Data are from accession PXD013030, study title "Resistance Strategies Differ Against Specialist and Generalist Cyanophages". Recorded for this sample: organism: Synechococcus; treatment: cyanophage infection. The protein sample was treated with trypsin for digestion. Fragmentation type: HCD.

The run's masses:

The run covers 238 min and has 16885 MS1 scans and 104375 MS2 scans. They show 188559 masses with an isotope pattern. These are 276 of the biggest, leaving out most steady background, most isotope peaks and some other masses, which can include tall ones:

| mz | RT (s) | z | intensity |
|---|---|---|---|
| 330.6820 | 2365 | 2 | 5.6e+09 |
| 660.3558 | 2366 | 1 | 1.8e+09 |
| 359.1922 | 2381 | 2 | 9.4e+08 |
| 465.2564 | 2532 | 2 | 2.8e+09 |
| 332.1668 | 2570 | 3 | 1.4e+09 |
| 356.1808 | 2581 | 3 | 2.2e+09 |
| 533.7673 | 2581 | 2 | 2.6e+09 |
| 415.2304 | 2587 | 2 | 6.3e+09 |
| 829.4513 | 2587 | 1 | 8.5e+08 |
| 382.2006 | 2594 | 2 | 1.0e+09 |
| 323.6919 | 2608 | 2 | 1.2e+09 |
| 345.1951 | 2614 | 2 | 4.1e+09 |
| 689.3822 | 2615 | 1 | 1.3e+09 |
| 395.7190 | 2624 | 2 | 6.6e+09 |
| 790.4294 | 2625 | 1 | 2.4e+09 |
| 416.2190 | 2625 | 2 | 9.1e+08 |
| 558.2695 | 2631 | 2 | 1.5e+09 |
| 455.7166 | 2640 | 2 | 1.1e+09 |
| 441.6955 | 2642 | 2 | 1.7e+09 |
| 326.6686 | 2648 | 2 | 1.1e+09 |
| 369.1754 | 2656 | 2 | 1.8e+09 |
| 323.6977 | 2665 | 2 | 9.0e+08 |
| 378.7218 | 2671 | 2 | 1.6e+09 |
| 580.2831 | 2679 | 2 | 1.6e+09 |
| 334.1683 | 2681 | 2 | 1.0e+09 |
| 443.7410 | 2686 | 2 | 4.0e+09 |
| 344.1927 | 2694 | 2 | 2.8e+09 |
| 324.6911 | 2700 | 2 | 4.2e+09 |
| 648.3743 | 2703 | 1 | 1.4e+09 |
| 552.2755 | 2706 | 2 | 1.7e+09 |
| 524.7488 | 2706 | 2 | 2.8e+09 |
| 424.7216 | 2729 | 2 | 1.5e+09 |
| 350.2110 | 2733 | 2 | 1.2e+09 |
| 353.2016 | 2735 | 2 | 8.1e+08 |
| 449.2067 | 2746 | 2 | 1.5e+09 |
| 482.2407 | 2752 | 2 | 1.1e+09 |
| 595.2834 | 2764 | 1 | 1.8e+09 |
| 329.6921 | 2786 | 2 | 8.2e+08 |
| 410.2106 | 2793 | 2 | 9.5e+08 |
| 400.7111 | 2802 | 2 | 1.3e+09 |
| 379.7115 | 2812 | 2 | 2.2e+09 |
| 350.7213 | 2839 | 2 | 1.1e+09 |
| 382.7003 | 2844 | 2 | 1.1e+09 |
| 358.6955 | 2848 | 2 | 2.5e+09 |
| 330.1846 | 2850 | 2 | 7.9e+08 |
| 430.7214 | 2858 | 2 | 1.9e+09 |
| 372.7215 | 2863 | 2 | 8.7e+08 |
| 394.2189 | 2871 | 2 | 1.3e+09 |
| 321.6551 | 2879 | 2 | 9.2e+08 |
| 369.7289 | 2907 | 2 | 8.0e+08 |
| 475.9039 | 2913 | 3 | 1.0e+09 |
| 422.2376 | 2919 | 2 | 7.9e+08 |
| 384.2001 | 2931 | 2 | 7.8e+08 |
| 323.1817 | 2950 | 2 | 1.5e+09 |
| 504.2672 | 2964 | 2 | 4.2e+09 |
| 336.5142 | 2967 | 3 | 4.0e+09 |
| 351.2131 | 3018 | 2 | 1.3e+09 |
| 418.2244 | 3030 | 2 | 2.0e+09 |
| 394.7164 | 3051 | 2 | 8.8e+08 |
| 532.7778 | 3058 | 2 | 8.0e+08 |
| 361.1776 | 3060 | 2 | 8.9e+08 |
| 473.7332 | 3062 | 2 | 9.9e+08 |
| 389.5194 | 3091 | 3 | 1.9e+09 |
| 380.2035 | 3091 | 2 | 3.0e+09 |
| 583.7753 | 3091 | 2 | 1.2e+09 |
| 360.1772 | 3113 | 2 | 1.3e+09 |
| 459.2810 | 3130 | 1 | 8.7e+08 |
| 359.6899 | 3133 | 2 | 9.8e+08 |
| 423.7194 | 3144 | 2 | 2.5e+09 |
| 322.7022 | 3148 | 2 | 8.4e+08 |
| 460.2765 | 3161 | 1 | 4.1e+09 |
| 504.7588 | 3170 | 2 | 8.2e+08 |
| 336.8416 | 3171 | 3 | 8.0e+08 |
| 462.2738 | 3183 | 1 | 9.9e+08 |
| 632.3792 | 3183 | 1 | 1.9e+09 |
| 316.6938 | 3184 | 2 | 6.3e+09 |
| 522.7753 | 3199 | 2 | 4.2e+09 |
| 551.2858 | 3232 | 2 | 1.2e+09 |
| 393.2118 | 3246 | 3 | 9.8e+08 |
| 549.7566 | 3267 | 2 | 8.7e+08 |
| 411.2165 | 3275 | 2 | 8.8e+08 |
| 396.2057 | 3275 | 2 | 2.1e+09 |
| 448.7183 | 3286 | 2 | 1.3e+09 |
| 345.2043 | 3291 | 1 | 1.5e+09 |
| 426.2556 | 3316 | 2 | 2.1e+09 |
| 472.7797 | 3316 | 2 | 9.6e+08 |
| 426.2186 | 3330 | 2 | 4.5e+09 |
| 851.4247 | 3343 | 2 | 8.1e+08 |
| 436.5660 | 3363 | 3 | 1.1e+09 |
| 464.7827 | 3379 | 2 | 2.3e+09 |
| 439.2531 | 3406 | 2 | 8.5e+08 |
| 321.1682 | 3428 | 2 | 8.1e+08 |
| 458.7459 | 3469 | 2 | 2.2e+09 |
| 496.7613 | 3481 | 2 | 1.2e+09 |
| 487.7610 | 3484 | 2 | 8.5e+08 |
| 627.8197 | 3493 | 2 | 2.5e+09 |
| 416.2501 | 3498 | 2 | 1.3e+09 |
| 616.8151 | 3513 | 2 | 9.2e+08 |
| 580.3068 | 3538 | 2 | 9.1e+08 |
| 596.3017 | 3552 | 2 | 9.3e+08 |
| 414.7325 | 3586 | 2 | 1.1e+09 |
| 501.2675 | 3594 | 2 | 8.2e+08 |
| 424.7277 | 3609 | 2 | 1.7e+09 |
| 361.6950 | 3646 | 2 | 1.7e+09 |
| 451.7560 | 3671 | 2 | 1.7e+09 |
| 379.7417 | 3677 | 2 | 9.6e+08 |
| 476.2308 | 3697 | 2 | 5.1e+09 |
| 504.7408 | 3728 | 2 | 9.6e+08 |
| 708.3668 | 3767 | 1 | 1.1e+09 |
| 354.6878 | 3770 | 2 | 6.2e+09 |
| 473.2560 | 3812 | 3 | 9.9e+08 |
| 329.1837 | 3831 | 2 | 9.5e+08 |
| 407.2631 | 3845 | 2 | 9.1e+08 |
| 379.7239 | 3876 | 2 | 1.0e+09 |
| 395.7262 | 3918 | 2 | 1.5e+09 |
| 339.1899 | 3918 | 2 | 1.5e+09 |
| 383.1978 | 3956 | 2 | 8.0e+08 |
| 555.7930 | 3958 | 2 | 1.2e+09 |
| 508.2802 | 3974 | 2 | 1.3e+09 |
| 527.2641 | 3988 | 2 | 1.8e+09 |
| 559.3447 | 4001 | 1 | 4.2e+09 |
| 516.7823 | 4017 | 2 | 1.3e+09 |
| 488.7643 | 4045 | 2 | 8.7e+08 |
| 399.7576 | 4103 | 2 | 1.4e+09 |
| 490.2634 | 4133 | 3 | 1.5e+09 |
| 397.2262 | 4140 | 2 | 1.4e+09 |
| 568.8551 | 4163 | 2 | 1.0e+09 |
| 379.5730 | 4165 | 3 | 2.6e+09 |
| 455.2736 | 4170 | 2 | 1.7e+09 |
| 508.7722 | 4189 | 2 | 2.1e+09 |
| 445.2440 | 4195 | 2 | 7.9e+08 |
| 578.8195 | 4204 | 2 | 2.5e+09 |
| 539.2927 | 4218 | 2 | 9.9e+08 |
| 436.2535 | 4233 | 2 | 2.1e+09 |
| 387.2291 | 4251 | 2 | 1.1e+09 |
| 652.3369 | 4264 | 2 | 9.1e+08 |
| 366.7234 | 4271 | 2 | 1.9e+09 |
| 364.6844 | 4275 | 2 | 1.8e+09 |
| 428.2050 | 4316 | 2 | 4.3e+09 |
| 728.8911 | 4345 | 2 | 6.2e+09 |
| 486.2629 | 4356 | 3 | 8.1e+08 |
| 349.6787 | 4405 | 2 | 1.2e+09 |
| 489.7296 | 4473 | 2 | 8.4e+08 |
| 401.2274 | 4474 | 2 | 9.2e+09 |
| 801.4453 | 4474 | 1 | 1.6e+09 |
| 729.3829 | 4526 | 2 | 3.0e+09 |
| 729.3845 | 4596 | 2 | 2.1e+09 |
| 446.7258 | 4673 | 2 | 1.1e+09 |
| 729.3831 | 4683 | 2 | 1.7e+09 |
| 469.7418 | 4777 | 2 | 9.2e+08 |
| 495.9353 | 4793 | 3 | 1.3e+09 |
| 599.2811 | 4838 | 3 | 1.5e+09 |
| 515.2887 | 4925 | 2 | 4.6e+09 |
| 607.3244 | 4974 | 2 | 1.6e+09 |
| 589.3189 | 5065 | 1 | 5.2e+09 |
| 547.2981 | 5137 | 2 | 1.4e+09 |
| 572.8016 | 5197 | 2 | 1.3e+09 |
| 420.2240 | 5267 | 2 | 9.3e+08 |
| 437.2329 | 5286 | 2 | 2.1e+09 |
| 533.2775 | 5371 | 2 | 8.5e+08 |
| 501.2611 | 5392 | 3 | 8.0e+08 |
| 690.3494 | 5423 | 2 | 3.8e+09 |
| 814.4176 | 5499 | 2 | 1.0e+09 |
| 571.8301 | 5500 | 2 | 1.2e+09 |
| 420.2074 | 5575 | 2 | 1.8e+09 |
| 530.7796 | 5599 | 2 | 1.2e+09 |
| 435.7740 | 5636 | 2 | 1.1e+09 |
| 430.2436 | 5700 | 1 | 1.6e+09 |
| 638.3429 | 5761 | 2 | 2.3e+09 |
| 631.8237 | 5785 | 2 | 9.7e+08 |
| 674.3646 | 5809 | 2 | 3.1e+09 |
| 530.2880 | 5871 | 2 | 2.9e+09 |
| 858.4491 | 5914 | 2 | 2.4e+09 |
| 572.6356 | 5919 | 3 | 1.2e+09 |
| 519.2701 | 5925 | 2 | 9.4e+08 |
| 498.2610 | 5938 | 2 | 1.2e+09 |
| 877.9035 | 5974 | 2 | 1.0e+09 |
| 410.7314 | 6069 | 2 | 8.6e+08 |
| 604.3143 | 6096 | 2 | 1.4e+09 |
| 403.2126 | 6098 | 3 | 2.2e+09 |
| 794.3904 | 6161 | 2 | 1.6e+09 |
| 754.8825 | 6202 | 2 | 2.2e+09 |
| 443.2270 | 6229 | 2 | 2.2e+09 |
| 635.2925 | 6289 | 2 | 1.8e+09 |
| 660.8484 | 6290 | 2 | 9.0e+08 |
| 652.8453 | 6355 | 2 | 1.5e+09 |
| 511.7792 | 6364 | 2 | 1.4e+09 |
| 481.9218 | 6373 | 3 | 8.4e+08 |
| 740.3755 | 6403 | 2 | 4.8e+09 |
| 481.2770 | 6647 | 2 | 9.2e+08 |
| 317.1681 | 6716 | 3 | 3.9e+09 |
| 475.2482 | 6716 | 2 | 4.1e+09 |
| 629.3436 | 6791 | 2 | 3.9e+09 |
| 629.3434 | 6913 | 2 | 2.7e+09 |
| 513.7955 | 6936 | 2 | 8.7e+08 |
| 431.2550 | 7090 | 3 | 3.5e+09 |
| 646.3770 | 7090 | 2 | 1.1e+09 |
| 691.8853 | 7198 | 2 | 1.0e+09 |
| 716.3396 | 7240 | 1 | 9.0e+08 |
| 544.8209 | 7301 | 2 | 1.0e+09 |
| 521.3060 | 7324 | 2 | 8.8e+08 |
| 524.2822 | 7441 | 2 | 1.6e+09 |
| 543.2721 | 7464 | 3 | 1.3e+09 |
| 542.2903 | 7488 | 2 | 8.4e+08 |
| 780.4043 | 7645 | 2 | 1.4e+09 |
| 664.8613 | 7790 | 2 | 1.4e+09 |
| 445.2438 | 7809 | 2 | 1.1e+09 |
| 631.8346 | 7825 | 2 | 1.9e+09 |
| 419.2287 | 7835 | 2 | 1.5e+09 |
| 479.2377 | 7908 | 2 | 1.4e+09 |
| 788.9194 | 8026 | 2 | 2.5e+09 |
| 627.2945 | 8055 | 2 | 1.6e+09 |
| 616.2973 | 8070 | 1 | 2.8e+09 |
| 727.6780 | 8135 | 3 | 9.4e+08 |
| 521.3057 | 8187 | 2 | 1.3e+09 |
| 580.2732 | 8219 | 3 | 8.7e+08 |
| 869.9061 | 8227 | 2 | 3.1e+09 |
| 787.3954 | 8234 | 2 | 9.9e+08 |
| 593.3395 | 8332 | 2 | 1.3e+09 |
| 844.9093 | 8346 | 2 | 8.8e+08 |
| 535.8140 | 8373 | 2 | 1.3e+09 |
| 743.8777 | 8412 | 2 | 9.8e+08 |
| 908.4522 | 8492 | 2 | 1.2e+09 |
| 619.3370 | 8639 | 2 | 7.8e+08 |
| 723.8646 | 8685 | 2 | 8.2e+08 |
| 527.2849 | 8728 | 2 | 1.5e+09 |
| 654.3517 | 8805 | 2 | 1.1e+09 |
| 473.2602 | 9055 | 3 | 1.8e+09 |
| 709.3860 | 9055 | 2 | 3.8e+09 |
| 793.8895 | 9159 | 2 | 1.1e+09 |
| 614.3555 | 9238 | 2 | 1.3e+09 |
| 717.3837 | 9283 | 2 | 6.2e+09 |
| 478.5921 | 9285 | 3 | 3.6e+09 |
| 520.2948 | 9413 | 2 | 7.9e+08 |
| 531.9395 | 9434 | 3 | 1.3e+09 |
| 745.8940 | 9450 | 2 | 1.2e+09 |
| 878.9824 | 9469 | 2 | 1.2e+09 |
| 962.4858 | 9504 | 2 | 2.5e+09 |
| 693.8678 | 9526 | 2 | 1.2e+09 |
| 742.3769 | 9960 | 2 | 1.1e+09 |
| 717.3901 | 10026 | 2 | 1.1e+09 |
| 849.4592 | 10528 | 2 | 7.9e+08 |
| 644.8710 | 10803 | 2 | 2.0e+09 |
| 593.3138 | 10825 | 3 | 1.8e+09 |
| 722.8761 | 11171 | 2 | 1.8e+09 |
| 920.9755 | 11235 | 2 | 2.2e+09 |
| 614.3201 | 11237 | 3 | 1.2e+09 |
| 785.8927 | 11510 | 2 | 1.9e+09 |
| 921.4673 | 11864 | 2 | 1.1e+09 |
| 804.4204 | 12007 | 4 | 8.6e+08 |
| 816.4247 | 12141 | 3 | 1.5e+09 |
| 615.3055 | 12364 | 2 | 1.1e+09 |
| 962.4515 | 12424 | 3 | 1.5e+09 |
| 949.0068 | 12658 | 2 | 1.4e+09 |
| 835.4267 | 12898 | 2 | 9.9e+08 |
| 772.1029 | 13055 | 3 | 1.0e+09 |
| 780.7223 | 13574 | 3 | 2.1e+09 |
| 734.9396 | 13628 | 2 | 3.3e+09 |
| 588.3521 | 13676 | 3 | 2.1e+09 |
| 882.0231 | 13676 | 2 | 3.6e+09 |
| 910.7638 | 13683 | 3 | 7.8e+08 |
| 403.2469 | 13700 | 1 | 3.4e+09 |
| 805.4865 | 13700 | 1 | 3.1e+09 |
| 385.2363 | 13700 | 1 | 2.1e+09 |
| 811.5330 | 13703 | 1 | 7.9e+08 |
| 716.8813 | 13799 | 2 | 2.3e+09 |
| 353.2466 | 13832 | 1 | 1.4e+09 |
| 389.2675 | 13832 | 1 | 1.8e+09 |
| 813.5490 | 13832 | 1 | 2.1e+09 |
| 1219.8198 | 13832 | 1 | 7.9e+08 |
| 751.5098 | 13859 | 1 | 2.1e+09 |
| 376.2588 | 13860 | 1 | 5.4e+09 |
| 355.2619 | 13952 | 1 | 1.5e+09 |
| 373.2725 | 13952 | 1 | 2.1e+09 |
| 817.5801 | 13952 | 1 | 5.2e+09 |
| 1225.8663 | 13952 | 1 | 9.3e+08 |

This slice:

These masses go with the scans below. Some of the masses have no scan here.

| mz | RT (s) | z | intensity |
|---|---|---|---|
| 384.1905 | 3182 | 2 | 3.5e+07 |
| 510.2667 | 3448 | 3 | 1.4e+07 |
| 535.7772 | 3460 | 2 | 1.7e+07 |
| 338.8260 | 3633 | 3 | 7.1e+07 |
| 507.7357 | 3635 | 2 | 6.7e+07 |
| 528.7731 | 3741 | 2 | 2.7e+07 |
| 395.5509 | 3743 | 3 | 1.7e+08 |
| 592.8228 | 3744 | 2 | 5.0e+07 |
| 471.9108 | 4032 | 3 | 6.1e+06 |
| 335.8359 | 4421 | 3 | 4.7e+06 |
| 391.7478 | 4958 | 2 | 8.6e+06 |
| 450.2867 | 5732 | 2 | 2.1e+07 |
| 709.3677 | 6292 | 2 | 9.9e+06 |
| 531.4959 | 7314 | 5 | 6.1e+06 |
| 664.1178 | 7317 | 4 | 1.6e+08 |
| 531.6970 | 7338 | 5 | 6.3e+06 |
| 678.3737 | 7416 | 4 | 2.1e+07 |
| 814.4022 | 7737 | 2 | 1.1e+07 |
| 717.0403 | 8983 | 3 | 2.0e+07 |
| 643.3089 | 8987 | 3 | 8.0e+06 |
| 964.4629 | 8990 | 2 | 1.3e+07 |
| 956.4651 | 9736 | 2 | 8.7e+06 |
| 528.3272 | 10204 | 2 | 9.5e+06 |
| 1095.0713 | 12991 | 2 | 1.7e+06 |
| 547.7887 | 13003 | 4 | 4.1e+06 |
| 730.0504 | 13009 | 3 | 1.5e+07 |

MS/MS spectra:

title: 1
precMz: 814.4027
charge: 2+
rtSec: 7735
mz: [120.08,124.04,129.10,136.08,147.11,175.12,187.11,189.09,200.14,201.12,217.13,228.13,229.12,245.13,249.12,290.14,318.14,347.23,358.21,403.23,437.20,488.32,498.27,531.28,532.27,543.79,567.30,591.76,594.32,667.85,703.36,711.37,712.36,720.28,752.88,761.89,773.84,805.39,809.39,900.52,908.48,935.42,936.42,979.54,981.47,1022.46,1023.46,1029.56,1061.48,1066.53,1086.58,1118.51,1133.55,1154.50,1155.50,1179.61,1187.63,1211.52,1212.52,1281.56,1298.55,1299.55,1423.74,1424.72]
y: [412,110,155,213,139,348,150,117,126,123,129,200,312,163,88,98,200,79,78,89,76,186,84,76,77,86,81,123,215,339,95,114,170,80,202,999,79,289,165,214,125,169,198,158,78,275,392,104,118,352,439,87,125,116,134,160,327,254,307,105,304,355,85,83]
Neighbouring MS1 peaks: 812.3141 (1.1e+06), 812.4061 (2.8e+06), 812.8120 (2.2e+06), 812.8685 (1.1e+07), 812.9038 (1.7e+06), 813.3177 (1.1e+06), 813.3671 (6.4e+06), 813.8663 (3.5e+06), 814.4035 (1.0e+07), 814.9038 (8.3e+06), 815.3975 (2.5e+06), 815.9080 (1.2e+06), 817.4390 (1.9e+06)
Assignments:
  120.08 imm F
  136.08 imm Y
  175.12 y1
  358.21 int PFL
  498.27 b5-CH4SO
  703.36 y13-H2O++
  712.36 y13++
  805.39 precursor-H2O++
  809.39 y7
  1066.53 y10
  1179.61 y11
  1423.74 y13
Interpretation: GM[+15.9949]PFLGTVSYNAQAR (confidence 90%)

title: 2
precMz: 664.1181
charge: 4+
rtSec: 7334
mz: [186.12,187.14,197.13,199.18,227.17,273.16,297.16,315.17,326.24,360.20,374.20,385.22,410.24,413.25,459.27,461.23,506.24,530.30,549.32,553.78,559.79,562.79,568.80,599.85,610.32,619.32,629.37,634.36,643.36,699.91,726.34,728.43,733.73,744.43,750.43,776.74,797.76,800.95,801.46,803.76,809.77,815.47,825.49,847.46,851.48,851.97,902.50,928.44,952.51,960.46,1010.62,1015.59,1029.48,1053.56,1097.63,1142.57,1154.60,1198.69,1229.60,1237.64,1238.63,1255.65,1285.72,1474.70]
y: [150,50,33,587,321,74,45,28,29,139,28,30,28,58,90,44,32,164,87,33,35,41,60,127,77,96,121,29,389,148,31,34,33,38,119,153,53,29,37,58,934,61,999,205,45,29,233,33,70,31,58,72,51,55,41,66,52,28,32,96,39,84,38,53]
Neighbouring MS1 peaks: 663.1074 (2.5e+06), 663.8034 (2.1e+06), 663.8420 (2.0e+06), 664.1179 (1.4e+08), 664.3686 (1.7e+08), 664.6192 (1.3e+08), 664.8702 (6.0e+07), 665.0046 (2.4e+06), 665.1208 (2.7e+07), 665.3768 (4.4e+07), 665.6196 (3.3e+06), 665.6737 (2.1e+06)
Assignments:
  186.12 int GK
  197.13 int PV
  199.18 a2
  227.17 b2
  273.16 int SGK
  326.24 b3
  360.20 y3
  374.20 int TSGK
  385.22 int VER
  410.24 b7-H2O++
  413.25 y8++
  459.27 y4
  530.30 y5
  549.32 y11++
  568.80 b10-H2O++
  599.85 y12++
  619.32 b11-H2O++
  629.37 y6
  634.36 y13-H2O++
  643.36 y13++
  699.91 y14++
  733.73 y21+++
  750.43 y15++
  776.74 y22+++
  800.95 y16++
  809.77 y23+++
  825.49 y8
  847.46 y24+++
  851.48 y17++
  952.51 b8
  1010.62 y10
  1053.56 b9
  1097.63 y11
  1154.60 b10
  1198.69 y12
  1237.64 b11-H2O
  1238.63 b11-NH3
  1255.65 b11
  1285.72 y13
Interpretation: LLVERPEDTTTLSTSGKPVVAVGQR (confidence 99%)

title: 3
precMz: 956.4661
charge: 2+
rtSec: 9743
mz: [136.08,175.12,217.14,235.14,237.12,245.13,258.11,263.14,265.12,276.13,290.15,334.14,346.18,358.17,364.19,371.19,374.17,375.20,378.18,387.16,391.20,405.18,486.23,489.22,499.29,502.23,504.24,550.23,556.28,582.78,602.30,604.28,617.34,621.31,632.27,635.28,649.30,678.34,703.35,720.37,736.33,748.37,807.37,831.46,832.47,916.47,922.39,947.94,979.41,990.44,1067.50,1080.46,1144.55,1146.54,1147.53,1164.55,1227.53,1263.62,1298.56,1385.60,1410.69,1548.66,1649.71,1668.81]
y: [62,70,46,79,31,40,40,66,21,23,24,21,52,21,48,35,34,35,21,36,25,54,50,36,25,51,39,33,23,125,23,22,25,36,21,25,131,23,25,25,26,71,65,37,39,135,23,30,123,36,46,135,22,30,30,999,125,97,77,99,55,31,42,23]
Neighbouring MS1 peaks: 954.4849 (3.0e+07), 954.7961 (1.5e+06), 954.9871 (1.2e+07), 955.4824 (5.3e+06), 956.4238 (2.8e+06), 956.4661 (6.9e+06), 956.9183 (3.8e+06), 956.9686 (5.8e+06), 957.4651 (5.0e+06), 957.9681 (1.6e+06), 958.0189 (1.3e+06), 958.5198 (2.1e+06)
Assignments:
  136.08 imm Y
  175.12 y1
  217.14 a2
  245.13 b2
  258.11 int EQ
  276.13 int QF
  290.15 y2
  346.18 a3
  358.17 int PPY
  371.19 int LEQ
  374.17 b3
  375.20 int QFV
  387.16 int EQF-H2O
  405.18 int EQF
  502.23 b4
  504.24 int EQFV
  582.78 y10++
  621.31 a5
  632.27 b5-NH3
  649.30 b5
  678.34 y6
  720.37 a6
  748.37 b6
  1067.50 y9
  1146.54 y10-H2O
  1147.53 y10-NH3
  1164.55 y10
  1263.62 y11
  1410.69 y12
Interpretation: MLEQFVPPYESTVTDR (confidence 90%)
Likely interfering peptide: YVTYSAFTGDASVMEDR, charge 2, m/z 956.43; its peaks: b2 263.14, b3 364.19, y4 550.23, y6 736.33, y7 807.37, y8 922.39, y9 979.41, y10 1080.46, y11 1227.53, y12 1298.56, y13 1385.60, y14 1548.66, y15 1649.71

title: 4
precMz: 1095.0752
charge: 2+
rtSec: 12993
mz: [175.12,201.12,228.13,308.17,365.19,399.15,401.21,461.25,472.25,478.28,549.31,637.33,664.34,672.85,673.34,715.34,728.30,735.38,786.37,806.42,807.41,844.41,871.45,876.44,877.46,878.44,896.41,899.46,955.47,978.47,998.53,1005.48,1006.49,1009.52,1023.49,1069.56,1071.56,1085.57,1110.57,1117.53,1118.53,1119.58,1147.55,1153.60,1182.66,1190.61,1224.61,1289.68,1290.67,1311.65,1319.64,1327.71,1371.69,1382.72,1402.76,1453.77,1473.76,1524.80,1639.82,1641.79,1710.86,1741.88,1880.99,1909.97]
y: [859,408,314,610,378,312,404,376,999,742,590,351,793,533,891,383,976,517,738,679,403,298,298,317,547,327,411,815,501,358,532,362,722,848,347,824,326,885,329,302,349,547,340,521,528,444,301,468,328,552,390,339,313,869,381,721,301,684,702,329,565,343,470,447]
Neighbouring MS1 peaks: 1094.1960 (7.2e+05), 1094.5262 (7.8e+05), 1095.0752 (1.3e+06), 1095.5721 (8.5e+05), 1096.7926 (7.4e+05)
Assignments:
  175.12 y1
  308.17 b3
  365.19 b4
  401.21 y3
  472.25 y4
  478.28 b5
  549.31 b6
  664.34 b7
  715.34 y6
  735.38 b8
  786.37 y7
  806.42 b9
  877.46 b10
  899.46 y8
  998.53 y9
  1006.49 b11
  1009.52 y20++
  1069.56 y10
  1085.57 precursor-H2O++
  1119.58 b12
  1182.66 y11
  1190.61 b13
  1289.68 b14
  1382.72 y13
  1402.76 b15
  1453.77 y14
  1524.80 y15
  1639.82 y16
  1710.86 y17
  1880.99 y19
Interpretation: LGHGLADAAAEIAVLAQDAPER at M+1 (confidence 99%)

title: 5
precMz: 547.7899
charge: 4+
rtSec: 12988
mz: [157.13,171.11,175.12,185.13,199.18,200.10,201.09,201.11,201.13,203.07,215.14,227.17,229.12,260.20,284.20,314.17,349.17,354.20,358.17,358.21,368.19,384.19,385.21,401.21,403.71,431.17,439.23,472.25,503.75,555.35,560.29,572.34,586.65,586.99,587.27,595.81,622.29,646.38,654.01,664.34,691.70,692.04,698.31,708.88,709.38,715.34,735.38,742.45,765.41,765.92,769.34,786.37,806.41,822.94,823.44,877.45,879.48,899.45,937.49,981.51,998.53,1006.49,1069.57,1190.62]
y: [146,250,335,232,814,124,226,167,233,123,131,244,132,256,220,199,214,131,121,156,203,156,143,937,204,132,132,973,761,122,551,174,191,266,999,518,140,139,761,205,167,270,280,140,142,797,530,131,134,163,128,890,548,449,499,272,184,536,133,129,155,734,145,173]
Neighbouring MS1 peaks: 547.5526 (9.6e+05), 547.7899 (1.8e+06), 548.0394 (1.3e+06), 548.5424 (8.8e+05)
Assignments:
  157.13 int LA-CO
  171.11 b2
  175.12 y1
  185.13 int LA
  200.10 int AQ
  201.09 int AE
  201.11 y3++
  284.20 int IAV
  314.17 int AEI
  349.17 y6-H2O++
  358.17 y6++
  368.19 b8++
  384.19 y3-NH3
  385.21 int AAEI
  401.21 y3
  403.71 b9++
  439.23 b10++
  472.25 y4
  503.75 b11++
  560.29 b12++
  587.27 y5
  595.81 b13++
  664.34 b7
  698.31 y6-NH3
  715.34 y6
  735.38 b8
  769.34 y7-NH3
  786.37 y7
  806.41 b9
  877.45 b10
  899.45 y8
  998.53 y9
  1006.49 b11
  1069.57 y10
  1190.62 b13
Interpretation: LGHGLADAAAEIAVLAQDAPER (confidence 99%)

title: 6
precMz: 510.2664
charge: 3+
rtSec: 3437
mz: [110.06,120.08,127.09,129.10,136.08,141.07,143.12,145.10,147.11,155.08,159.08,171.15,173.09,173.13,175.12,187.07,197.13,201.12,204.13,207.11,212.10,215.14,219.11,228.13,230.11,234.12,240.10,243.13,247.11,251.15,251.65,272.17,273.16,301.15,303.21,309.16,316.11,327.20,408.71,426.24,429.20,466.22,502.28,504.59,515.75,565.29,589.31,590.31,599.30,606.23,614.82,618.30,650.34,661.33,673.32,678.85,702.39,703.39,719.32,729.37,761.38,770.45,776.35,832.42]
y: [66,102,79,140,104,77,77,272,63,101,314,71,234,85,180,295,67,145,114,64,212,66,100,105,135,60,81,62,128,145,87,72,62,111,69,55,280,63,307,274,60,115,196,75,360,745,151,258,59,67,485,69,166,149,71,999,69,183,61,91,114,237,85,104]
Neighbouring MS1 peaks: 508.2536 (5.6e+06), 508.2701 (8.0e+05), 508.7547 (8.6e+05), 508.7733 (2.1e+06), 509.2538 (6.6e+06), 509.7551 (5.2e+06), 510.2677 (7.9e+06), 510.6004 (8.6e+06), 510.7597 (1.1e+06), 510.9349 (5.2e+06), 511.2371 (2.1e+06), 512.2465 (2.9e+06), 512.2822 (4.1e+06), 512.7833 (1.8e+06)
Assignments:
  141.07 int TG-H2O
  145.10 a2
  155.08 b2-H2O
  159.08 int TG
  173.09 b2
  175.12 y1
  187.07 int AN[+0.9840]
  212.10 b3-H2O
  228.13 int GAV
  230.11 b3
  243.13 y4-NH3++
  251.65 y4++
  273.16 a4
  301.15 b4
  309.16 y5++
  327.20 int GAVV
  408.71 y7++
  466.22 y8++
  502.28 y4
  504.59 precursor-NH3+++
  515.75 y9++
  565.29 y10++
  614.82 y11++
  650.34 y12++
  678.85 y13++
  729.37 y14++
Interpretation: ATGAVVVDQAN[+0.9840]GNRR (confidence 95%)

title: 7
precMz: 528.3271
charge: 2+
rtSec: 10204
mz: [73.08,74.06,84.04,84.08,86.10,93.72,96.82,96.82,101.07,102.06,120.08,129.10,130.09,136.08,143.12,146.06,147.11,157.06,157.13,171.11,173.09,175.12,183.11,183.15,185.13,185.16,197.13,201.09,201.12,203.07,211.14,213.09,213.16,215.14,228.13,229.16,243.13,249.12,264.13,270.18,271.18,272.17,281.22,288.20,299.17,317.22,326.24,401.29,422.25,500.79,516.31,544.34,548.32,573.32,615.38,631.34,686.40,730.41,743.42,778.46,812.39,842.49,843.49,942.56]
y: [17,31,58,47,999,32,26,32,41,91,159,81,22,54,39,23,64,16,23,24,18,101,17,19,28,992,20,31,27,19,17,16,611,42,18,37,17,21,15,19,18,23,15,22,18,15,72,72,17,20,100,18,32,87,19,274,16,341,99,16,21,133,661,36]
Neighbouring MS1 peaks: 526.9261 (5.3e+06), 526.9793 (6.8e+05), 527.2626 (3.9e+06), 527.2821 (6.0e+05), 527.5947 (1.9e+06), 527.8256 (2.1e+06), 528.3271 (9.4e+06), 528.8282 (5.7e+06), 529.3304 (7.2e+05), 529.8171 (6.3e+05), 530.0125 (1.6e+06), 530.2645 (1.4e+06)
Assignments:
  86.10 imm L/I
  175.12 y1
  185.16 a2
  213.16 b2
  271.18 y2-NH3
  288.20 y2
  326.24 b3
  401.29 y3
  422.25 y7++
  516.31 y4
  631.34 y5
  730.41 y6
  843.49 y7
  942.56 y8
Interpretation: LVIVDDLIR (confidence 99%)
Likely interfering peptide: LVVGLGMLPR, charge 2, m/z 527.83; its peaks: y2 272.17, y5 573.32, y6 686.40, y7 743.42, y8 842.49

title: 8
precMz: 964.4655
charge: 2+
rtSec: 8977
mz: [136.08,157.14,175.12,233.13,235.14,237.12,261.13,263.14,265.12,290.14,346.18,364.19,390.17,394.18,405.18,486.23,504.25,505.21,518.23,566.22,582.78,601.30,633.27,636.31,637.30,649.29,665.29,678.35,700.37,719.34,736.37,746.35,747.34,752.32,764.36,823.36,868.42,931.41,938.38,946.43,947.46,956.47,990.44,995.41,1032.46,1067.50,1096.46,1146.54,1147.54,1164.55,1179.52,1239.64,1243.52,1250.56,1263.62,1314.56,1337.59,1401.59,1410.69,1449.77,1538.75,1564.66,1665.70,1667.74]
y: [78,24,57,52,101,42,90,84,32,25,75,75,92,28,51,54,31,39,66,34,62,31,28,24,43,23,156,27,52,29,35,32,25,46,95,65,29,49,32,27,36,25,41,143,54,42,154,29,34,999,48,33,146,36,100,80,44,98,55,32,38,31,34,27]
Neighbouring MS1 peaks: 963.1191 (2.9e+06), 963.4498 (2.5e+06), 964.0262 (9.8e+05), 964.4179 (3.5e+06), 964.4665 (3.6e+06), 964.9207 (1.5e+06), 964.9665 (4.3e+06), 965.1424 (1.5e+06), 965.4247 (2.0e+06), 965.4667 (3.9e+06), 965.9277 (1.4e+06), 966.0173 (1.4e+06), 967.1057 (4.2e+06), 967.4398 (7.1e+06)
Against scan 3, this peptide measures about 16.00 Da heavier. The peaks in common include scan 3's y1, y2, y6, y9, y10, y10++, y11 and y12. Moved by the same mass: scan 3's b2 to 261.13, b3 to 390.17, b4 to 518.23, b5 to 665.29, b6 to 764.36.
Assignments:
  136.08 imm Y
  175.12 y1
  233.13 a2
  261.13 b2
  290.14 y2
  390.17 b3
  405.18 int EQF
  504.25 int EQFV
  518.23 b4
  582.78 y10++
  601.30 b5-CH4SO
  637.30 a5
  665.29 b5
  678.35 y6
  700.37 b6-CH4SO
  736.37 a6
  746.35 b6-H2O
  747.34 b6-NH3
  764.36 b6
  1067.50 y9
  1146.54 y10-H2O
  1147.54 y10-NH3
  1164.55 y10
  1250.56 b10
  1263.62 y11
  1337.59 b11
  1410.69 y12
  1538.75 y13
Interpretation: M[+15.9949]LEQFVPPYESTVTDR (confidence 90%)
Likely interfering peptide: YVTYSAFTGDASVM[+15.9949]EDR, charge 2, m/z 964.42; its peaks: b2 263.14, b3 364.19, y4 566.22, y6 752.32, y7 823.36, y8 938.38, y9 995.41, y10 1096.46, y11 1243.52, y12 1314.56, y13 1401.59, y14 1564.66, y15 1665.70

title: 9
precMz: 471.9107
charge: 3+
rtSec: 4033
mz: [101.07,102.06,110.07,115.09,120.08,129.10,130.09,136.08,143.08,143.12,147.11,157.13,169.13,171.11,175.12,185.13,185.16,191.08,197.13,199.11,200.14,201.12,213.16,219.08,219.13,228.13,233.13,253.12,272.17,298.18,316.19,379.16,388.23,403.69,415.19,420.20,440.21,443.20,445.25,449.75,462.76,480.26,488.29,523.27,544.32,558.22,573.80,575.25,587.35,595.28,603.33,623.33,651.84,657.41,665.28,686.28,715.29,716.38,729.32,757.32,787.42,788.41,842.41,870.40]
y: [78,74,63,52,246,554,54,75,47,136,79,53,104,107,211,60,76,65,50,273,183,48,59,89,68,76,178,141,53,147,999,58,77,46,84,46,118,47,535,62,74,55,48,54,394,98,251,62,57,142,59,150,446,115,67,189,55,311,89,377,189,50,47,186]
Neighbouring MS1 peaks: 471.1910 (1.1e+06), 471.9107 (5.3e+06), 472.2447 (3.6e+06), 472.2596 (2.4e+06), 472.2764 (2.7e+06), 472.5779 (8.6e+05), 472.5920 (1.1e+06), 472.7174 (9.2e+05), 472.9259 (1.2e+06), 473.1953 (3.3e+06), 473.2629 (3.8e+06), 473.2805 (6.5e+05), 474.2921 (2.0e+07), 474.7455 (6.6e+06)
Assignments:
  101.07 imm Q
  175.12 y1
  379.16 b7++
  388.23 y4
  443.20 b4
  445.25 y5
  544.32 y6
  558.22 b5
  657.41 y7
  686.28 b6
  729.32 a7
  757.32 b7
  842.41 a8
  870.40 b8
Interpretation: RGNDDQALVGGVGR (confidence 99%)

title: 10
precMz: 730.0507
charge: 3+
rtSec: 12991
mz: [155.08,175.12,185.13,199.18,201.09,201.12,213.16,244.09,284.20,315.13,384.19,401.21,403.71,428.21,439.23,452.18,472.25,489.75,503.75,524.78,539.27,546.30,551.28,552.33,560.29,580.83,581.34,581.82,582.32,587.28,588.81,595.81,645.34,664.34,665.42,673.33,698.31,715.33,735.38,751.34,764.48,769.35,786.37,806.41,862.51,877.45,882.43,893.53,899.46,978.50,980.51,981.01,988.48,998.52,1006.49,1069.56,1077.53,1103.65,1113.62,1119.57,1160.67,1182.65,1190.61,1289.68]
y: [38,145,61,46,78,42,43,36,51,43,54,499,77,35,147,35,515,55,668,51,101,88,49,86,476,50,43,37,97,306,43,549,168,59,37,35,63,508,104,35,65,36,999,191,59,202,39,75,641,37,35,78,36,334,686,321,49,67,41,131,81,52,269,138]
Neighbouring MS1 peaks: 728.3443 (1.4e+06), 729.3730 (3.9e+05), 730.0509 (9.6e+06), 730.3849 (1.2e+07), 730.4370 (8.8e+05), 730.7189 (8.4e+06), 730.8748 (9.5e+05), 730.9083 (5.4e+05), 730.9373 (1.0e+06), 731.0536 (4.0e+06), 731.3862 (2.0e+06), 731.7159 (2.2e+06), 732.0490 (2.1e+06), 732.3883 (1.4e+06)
Same neutral mass as scan 5, at another charge and at about the same time. Shared peaks include that scan's y3, y4, y5, y6, y7, y8, y9 and y10.
Assignments:
  175.12 y1
  185.13 int LA
  201.09 int AE
  213.16 int VL
  244.09 int QD
  284.20 int IAV
  315.13 int AQD
  384.19 y3-NH3
  401.21 y3
  403.71 b9++
  428.21 int LAQD
  439.23 b10++
  472.25 y4
  503.75 b11++
  551.28 b12-H2O++
  560.29 b12++
  587.28 y5
  595.81 b13++
  645.34 b14++
  664.34 b7
  698.31 y6-NH3
  715.33 y6
  735.38 b8
  769.35 y7-NH3
  786.37 y7
  806.41 b9
  877.45 b10
  882.43 y8-NH3
  899.46 y8
  978.50 a11
  980.51 y9-H2O
  988.48 b11-H2O
  998.52 y9
  1006.49 b11
  1069.56 y10
  1119.57 b12
  1182.65 y11
  1190.61 b13
  1289.68 b14
Interpretation: LGHGLADAAAEIAVLAQDAPER (confidence 99%)

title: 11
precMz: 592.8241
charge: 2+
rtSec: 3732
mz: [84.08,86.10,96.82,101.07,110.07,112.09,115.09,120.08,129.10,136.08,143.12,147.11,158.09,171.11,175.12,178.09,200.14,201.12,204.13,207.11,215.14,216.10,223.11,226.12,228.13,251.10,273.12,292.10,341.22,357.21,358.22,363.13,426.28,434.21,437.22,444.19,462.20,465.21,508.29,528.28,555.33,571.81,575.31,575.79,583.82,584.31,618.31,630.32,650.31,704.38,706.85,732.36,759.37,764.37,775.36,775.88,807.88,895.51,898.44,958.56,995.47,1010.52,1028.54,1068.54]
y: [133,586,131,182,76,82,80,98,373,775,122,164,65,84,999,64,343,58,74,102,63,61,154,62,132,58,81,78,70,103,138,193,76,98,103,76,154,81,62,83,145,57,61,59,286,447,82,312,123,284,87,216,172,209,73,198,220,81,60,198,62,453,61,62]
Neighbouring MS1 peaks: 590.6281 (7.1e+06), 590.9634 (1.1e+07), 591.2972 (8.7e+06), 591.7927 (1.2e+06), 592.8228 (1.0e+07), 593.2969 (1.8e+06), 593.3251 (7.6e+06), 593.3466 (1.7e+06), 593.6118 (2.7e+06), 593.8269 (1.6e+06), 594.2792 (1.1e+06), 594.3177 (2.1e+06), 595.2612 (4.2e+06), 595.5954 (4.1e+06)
Assignments:
  86.10 imm L/I
  112.09 imm R-NH3
  129.10 a2
  143.12 int GL-CO
  158.09 y1-NH3
  171.11 int GL
  175.12 y1
  273.12 y2-NH3
  426.28 b4
  555.33 b5
  583.82 precursor-H2O++
  584.31 precursor-NH3++
  630.32 y6
  759.37 y7
  895.51 b9
  898.44 y8-NH3
  1010.52 b10
  1028.54 y9
  1068.54 y10-NH3
Interpretation: VGLREPSGVDR (confidence 99%)

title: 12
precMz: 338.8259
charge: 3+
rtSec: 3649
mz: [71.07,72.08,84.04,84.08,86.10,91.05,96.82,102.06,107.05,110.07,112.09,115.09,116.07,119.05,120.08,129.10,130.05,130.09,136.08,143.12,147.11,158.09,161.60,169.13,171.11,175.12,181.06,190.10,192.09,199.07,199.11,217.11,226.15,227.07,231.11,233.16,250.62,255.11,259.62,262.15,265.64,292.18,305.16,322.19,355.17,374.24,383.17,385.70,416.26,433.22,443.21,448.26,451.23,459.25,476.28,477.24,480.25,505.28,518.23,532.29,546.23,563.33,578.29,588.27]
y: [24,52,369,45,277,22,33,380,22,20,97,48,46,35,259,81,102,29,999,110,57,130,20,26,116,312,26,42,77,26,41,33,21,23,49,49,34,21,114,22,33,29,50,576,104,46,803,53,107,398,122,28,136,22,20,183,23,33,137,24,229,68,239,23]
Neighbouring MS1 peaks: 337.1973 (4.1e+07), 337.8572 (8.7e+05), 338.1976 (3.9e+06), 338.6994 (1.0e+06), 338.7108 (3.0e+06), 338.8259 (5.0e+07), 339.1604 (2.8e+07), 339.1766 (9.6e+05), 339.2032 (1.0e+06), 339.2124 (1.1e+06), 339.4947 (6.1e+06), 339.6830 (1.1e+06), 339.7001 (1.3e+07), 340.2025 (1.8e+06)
Assignments:
  84.04 imm E-H2O
  102.06 a1
  112.09 imm R-NH3
  120.08 imm F
  136.08 imm Y
  158.09 y1-NH3
  161.60 y2++
  175.12 y1
  192.09 b3-H2O++
  217.11 y3-H2O++
  227.07 b2-H2O
  305.16 y2-NH3
  322.19 y2
  383.17 b3-H2O
  385.70 y5++
  433.22 y3-H2O
  443.21 y6++
  451.23 y3
  546.23 b4-H2O
Interpretation: EDRYEFR (confidence 99%)

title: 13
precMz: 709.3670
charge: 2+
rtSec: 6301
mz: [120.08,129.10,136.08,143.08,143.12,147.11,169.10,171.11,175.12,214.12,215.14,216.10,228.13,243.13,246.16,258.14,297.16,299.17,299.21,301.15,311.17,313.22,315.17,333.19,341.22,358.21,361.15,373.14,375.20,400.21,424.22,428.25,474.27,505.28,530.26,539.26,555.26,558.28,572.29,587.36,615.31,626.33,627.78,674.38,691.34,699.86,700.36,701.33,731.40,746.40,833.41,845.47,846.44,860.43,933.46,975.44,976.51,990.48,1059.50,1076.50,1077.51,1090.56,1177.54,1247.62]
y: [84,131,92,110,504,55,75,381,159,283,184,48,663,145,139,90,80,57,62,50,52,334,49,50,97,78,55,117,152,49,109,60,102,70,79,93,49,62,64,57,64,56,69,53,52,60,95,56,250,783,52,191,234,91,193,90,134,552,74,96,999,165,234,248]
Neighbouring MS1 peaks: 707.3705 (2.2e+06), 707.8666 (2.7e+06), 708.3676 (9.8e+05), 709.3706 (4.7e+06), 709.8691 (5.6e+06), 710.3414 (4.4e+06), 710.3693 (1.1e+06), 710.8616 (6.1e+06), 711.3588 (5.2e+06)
Assignments:
  143.12 a2
  171.11 b2
  175.12 y1
  228.13 b3
  246.16 y2
  258.14 int GLS
  313.22 a4
  315.17 int GLSG
  341.22 b4
  375.20 y3
  428.25 b5
  474.27 y4
  530.26 y11-H2O++
  539.26 y11++
  615.31 y13-H2O++
  674.38 y6
  700.36 precursor-H2O++
  731.40 y7
  846.44 y8
  933.46 y9
  990.48 y10
  1059.50 y11-H2O
  1077.51 y11
  1247.62 y13
Interpretation: AVGLSGSDGSLVEAR (confidence 99%)

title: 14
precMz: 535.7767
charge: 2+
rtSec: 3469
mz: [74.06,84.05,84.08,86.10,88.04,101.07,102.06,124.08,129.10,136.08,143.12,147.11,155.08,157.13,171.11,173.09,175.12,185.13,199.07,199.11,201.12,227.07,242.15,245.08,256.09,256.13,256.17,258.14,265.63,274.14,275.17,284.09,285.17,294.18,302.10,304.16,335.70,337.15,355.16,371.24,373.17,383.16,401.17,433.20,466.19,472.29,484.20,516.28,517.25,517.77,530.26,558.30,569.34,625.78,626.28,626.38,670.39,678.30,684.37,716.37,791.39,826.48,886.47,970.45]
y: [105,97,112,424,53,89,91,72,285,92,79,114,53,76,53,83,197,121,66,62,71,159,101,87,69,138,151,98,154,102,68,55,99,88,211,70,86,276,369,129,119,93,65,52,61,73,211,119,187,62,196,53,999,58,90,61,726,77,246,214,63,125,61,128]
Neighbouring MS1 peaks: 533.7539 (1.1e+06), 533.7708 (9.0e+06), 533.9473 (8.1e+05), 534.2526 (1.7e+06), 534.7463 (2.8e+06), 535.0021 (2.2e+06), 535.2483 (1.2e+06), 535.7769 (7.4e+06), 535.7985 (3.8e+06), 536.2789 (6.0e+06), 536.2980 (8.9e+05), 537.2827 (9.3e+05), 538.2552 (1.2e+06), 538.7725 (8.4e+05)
Assignments:
  74.06 imm T
  84.05 imm E-H2O
  88.04 imm D
  102.06 a1
  175.12 y1
  227.07 b2-H2O
  245.08 b2
  258.14 int GVT
  284.09 b3-H2O
  285.17 y5++
  302.10 b3
  335.70 y6++
  371.24 y3
  373.17 a4
  383.16 b4-H2O
  401.17 b4
  472.29 y4
  484.20 b5-H2O
  569.34 y5
  670.39 y6
  826.48 y8
Interpretation: EDGVTPTPVR (confidence 99%)

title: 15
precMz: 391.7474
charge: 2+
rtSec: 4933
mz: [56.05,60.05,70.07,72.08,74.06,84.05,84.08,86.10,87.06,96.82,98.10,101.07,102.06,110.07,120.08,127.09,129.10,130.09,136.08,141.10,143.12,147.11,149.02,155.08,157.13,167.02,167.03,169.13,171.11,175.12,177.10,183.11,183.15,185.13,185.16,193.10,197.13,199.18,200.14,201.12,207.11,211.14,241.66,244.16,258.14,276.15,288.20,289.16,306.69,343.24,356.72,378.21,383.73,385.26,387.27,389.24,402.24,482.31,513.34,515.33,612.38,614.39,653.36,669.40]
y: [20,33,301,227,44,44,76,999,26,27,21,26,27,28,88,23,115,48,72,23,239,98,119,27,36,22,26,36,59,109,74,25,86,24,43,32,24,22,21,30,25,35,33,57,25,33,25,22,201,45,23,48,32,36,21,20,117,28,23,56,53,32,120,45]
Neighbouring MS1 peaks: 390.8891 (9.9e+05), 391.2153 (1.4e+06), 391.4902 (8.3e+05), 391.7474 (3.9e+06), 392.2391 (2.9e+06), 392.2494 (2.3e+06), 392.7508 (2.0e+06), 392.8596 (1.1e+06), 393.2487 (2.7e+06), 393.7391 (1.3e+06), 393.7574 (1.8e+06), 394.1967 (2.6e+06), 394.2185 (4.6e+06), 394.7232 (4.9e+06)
Assignments:
  70.07 imm P
  86.10 imm L/I
  87.06 imm N
  127.09 int GP-CO
  143.12 a2
  155.08 int GP
  171.11 b2
  175.12 y1
  183.15 int PI-CO
  211.14 int PI
  289.16 y2
  306.69 y5++
  402.24 y3
  515.33 y4
  612.38 y5
  669.40 y6
Interpretation: LGPILNR (confidence 90%)

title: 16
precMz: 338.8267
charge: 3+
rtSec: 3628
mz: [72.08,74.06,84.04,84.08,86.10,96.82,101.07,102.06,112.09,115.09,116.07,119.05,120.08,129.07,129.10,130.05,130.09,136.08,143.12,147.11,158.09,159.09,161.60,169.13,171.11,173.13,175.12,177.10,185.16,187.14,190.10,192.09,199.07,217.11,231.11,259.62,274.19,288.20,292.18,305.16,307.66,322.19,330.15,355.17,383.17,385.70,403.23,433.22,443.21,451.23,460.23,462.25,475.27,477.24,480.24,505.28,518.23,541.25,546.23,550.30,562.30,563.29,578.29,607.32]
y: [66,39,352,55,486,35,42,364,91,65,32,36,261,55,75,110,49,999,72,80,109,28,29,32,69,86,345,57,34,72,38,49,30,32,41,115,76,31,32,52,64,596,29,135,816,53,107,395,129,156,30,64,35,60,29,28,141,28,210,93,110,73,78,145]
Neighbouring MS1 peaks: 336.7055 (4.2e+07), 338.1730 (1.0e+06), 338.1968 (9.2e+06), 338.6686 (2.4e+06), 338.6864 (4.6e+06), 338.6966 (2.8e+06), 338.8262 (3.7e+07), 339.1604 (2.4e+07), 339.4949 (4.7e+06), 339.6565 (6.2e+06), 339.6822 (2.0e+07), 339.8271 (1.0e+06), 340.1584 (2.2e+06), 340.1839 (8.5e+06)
The same precursor as scan 12 and at about the same time. The peaks in common include that scan's y1, y2, y2++, y3, y5++ and y6++.
Assignments:
  84.04 imm E-H2O
  102.06 a1
  112.09 imm R-NH3
  120.08 imm F
  136.08 imm Y
  158.09 y1-NH3
  161.60 y2++
  175.12 y1
  192.09 b3-H2O++
  217.11 y3-H2O++
  305.16 y2-NH3
  322.19 y2
  383.17 b3-H2O
  385.70 y5++
  433.22 y3-H2O
  443.21 y6++
  451.23 y3
  546.23 b4-H2O
Interpretation: EDRYEFR (confidence 99%)

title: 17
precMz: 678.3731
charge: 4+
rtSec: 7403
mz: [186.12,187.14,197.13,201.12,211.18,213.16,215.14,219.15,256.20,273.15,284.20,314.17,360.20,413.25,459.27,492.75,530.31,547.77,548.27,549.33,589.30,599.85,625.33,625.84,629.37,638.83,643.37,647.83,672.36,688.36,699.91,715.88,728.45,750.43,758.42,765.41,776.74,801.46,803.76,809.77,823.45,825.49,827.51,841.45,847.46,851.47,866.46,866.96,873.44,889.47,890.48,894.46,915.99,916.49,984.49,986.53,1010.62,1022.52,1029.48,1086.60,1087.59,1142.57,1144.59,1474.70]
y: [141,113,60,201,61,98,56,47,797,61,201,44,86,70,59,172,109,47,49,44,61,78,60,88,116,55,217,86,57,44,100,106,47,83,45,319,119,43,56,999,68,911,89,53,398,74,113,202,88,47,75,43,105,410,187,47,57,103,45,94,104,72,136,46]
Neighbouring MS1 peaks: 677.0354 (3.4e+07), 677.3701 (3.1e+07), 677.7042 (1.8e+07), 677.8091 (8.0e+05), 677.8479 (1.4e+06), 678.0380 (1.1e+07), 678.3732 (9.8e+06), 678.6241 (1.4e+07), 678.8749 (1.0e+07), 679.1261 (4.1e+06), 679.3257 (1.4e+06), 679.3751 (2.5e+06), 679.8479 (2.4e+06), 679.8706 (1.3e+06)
Against scan 2, the neutral mass is about 57.02 Da heavier. The peaks in common include scan 2's y11++, y12++, y13++, y14++, y15++, y22+++, y23+++ and y24+++. Moved by the same mass: that scan's b2 to 284.20.
Assignments:
  186.12 int GK
  187.14 int TL-CO
  197.13 int PV
  201.12 int LS
  213.16 int LV
  215.14 int TL
  256.20 a2
  273.15 int SGK
  284.20 b2
  360.20 y3
  413.25 y8++
  459.27 y4
  530.31 y5
  549.33 y11++
  599.85 y12++
  629.37 y6
  643.37 y13++
  647.83 b11-H2O++
  699.91 y14++
  728.45 y7
  750.43 y15++
  776.74 y22+++
  809.77 y23+++
  825.49 y8
  847.46 y24+++
  1010.62 y10
Interpretation: [+57.0215]-LLVERPEDTTTLSTSGKPVVAVGQR (confidence 70%); or something else (confidence 30%)

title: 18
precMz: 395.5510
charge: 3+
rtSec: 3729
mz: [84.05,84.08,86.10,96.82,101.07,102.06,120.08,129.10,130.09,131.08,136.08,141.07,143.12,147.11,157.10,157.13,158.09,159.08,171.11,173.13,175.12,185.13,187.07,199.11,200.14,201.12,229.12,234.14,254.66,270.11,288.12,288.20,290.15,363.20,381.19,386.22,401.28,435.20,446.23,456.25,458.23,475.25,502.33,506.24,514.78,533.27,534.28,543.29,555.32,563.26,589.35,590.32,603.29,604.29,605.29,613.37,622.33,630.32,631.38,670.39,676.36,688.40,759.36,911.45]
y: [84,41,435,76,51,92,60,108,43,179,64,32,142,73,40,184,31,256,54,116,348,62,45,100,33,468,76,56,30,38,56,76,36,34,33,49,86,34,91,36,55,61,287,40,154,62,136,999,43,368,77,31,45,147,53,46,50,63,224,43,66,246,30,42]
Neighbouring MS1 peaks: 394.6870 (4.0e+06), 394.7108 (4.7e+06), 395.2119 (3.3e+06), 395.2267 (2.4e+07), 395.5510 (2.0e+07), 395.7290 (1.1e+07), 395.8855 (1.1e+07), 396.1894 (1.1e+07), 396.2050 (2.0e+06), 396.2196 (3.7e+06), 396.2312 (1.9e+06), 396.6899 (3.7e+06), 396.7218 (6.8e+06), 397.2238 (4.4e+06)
The same neutral mass as scan 11, in a different charge state and at about the same time. Shared peaks include scan 11's b5, y1, y6 and y7.
Assignments:
  84.05 imm E-H2O
  86.10 imm L/I
  102.06 imm E
  129.10 a2
  157.10 b2
  158.09 y1-NH3
  175.12 y1
  290.15 y2
  446.23 y4
  456.25 int GLRE
  458.23 y8++
  514.78 y9++
  533.27 y5
  534.28 y10-H2O++
  543.29 y10++
  555.32 b5
  630.32 y6
  759.36 y7
Interpretation: VGLREPSGVDR (confidence 99%)
Likely interfering peptide: TGETLLR, charge 2, m/z 395.23; its peaks: b2 159.08, b3 288.12, y2 288.20, y3 401.28, y4 502.33, y5 631.38, y6 688.40

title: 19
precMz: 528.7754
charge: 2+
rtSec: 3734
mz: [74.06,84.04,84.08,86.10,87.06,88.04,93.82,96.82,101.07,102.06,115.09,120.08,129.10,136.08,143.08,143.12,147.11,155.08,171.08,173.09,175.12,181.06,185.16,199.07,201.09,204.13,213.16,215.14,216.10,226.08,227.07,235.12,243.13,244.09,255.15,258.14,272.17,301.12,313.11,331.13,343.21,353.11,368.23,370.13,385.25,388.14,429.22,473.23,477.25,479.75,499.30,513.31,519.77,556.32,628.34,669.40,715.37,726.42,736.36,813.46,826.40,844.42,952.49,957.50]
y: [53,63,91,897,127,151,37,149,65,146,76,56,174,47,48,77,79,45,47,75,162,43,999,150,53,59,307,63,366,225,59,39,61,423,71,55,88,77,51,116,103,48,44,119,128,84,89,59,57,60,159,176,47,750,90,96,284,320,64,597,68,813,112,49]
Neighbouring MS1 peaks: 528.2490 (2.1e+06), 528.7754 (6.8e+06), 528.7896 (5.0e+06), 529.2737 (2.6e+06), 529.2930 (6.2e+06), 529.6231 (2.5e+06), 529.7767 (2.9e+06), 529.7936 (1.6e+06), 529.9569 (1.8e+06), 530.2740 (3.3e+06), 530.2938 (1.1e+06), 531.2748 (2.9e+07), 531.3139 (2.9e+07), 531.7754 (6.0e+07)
Assignments:
  84.04 imm E-H2O
  86.10 imm L/I
  87.06 a1
  102.06 imm E
  175.12 y1
  216.10 a2
  226.08 b2-H2O
  227.07 b2-NH3
  244.09 b2
  255.15 y2-NH3
  258.14 int SGI
  272.17 y2
  313.11 b3-H2O
  331.13 b3
  343.21 y3
  370.13 b4-H2O
  388.14 b4
  499.30 y5
  519.77 precursor-H2O++
  556.32 y6
  669.40 y7
  726.42 y8
  813.46 y9
Interpretation: NESGIGGVAPR (confidence 99%)
Likely interfering peptide: VIESDQPLR, charge 2, m/z 528.79; its peaks: b2 213.16, y3 385.25, y4 513.31, y5 628.34, y6 715.37, y7 844.42, y8 957.50

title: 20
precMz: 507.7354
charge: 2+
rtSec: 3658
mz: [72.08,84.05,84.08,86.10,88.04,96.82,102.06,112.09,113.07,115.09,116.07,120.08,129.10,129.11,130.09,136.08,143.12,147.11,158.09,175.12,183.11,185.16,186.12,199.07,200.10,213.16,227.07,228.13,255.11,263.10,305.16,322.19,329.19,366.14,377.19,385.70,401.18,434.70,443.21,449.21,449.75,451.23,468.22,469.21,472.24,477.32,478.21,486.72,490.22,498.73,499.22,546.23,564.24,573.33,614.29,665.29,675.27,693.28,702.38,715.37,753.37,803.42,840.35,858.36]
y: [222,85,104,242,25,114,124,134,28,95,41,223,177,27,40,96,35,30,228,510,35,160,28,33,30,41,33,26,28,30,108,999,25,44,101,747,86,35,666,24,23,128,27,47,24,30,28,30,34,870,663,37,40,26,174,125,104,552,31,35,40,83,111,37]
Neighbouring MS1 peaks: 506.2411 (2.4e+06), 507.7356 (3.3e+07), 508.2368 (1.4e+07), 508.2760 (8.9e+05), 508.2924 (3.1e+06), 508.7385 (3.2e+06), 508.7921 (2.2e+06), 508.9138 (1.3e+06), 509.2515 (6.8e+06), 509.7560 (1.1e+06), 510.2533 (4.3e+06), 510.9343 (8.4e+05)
The same neutral mass as scan 12, at another charge and at about the same time. Shared peaks include that scan's y1, y2, y3, y5++ and y6++.
Assignments:
  84.05 imm E-H2O
  88.04 imm D
  102.06 a1
  112.09 imm R-NH3
  120.08 imm F
  136.08 imm Y
  158.09 y1-NH3
  175.12 y1
  227.07 b2-H2O
  305.16 y2-NH3
  322.19 y2
  377.19 y5-NH3++
  385.70 y5++
  401.18 b3
  434.70 y6-NH3++
  443.21 y6++
  449.21 int RYE
  451.23 y3
  498.73 precursor-H2O++
  499.22 precursor-NH3++
  546.23 b4-H2O
  564.24 b4
  614.29 y4
  665.29 a5
  675.27 b5-H2O
  693.28 b5
  753.37 y5-NH3
  840.35 b6
Interpretation: EDRYEFR (confidence 99%)

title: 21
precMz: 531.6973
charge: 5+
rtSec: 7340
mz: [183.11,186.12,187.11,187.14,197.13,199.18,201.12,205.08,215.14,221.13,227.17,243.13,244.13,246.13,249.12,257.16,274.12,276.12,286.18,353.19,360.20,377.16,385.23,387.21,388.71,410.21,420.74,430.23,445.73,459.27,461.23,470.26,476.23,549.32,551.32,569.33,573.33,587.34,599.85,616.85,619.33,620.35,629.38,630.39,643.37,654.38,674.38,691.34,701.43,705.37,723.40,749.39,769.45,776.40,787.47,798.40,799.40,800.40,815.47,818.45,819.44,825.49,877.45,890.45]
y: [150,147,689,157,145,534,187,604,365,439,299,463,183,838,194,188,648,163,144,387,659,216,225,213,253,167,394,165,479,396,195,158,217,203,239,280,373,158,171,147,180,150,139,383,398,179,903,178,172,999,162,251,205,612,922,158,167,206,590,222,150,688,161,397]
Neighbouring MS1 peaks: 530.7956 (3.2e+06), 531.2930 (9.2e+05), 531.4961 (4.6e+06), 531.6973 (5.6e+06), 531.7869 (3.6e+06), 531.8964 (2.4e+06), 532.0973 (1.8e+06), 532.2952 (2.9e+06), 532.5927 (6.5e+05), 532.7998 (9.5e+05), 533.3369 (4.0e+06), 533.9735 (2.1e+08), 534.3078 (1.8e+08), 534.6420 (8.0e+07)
Assignments:
  199.18 a2
  227.17 b2
  360.20 y3
  459.27 y4
  549.32 y11++
  599.85 y12++
  619.33 b11-H2O++
  629.38 y6
  643.37 y13++
  825.49 y8
Interpretation: LLVERPEDTTTLSTSGKPVVAVGQR at M+1 (confidence 90%)

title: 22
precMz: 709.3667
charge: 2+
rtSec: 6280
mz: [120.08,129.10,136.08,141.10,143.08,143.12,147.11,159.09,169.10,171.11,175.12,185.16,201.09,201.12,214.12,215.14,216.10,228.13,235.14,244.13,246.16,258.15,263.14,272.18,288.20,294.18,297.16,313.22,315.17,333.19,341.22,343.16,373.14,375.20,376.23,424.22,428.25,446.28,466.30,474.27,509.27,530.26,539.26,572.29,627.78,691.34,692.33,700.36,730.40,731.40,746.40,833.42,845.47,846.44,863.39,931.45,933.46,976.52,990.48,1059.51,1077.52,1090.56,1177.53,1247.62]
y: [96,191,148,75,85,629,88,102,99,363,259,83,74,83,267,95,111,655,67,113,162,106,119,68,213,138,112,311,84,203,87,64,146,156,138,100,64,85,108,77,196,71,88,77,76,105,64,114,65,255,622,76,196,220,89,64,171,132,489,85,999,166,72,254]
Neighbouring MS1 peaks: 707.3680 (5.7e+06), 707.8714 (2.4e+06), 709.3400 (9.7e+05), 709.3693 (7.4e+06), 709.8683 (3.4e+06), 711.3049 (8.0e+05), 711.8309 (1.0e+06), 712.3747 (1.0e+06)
The same precursor as scan 13 and at about the same time. The peaks in common include that scan's y3, y4, y7, y9, y10, y11, y11++ and y13.
Assignments:
  143.12 a2
  171.11 b2
  175.12 y1
  201.09 int EA
  201.12 int LS
  228.13 b3
  246.16 y2
  258.15 int GLS
  313.22 a4
  315.17 int GLSG
  341.22 b4
  375.20 y3
  428.25 b5
  474.27 y4
  530.26 y11-H2O++
  539.26 y11++
  700.36 precursor-H2O++
  731.40 y7
  933.46 y9
  990.48 y10
  1059.51 y11-H2O
  1077.52 y11
  1247.62 y13
Interpretation: AVGLSGSDGSLVEAR (confidence 99%)

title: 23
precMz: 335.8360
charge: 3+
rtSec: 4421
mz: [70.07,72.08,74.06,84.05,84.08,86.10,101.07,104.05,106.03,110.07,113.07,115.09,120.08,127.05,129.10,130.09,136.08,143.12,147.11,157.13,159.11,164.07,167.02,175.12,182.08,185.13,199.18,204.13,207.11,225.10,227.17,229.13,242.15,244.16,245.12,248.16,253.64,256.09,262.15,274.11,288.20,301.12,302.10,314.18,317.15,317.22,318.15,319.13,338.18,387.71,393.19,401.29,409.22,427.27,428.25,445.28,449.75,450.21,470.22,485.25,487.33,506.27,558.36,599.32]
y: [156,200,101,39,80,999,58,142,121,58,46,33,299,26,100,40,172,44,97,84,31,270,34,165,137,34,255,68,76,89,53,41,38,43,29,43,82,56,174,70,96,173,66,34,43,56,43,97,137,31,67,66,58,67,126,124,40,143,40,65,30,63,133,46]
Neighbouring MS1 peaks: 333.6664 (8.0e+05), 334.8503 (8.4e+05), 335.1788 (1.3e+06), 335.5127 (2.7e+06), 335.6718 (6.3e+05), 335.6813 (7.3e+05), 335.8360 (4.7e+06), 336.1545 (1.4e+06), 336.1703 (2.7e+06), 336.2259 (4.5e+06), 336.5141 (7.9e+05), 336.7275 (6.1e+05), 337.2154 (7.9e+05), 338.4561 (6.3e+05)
Assignments:
  86.10 imm L/I
  104.05 imm M
  110.07 imm H
  120.08 imm F
  175.12 y1
  225.10 b2
  245.12 y2-NH3
  262.15 y2
  338.18 b3
  393.19 y3
  450.21 y4
  485.25 b4
Interpretation: SHLFAGMSR (confidence 99%)

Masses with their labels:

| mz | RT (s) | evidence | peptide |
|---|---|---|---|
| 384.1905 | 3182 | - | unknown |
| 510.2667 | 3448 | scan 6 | ATGAVVVDQAN[+0.9840]GNRR |
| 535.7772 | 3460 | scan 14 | EDGVTPTPVR |
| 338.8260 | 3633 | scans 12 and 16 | EDRYEFR |
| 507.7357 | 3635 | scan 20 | EDRYEFR |
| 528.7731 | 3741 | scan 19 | NESGIGGVAPR |
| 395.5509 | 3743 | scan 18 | VGLREPSGVDR |
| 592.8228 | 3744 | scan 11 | VGLREPSGVDR |
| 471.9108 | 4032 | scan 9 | RGNDDQALVGGVGR |
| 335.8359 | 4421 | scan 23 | SHLFAGMSR |
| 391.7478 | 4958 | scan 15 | LGPILNR |
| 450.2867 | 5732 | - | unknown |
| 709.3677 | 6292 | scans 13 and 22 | AVGLSGSDGSLVEAR |
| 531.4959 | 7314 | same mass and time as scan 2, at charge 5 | LLVERPEDTTTLSTSGKPVVAVGQR |
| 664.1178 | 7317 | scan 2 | LLVERPEDTTTLSTSGKPVVAVGQR |
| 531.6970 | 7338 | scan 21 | LLVERPEDTTTLSTSGKPVVAVGQR at M+1 |
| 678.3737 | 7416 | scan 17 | [+57.0215]-LLVERPEDTTTLSTSGKPVVAVGQR (uncertain) |
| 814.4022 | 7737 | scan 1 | GM[+15.9949]PFLGTVSYNAQAR |
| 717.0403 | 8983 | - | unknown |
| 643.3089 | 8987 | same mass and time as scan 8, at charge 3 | M[+15.9949]LEQFVPPYESTVTDR |
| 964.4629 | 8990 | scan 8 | M[+15.9949]LEQFVPPYESTVTDR |
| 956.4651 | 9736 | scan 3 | MLEQFVPPYESTVTDR |
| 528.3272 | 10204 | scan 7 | LVIVDDLIR |
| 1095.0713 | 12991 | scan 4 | LGHGLADAAAEIAVLAQDAPER at M+1 |
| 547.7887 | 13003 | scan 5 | LGHGLADAAAEIAVLAQDAPER |
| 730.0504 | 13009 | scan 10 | LGHGLADAAAEIAVLAQDAPER |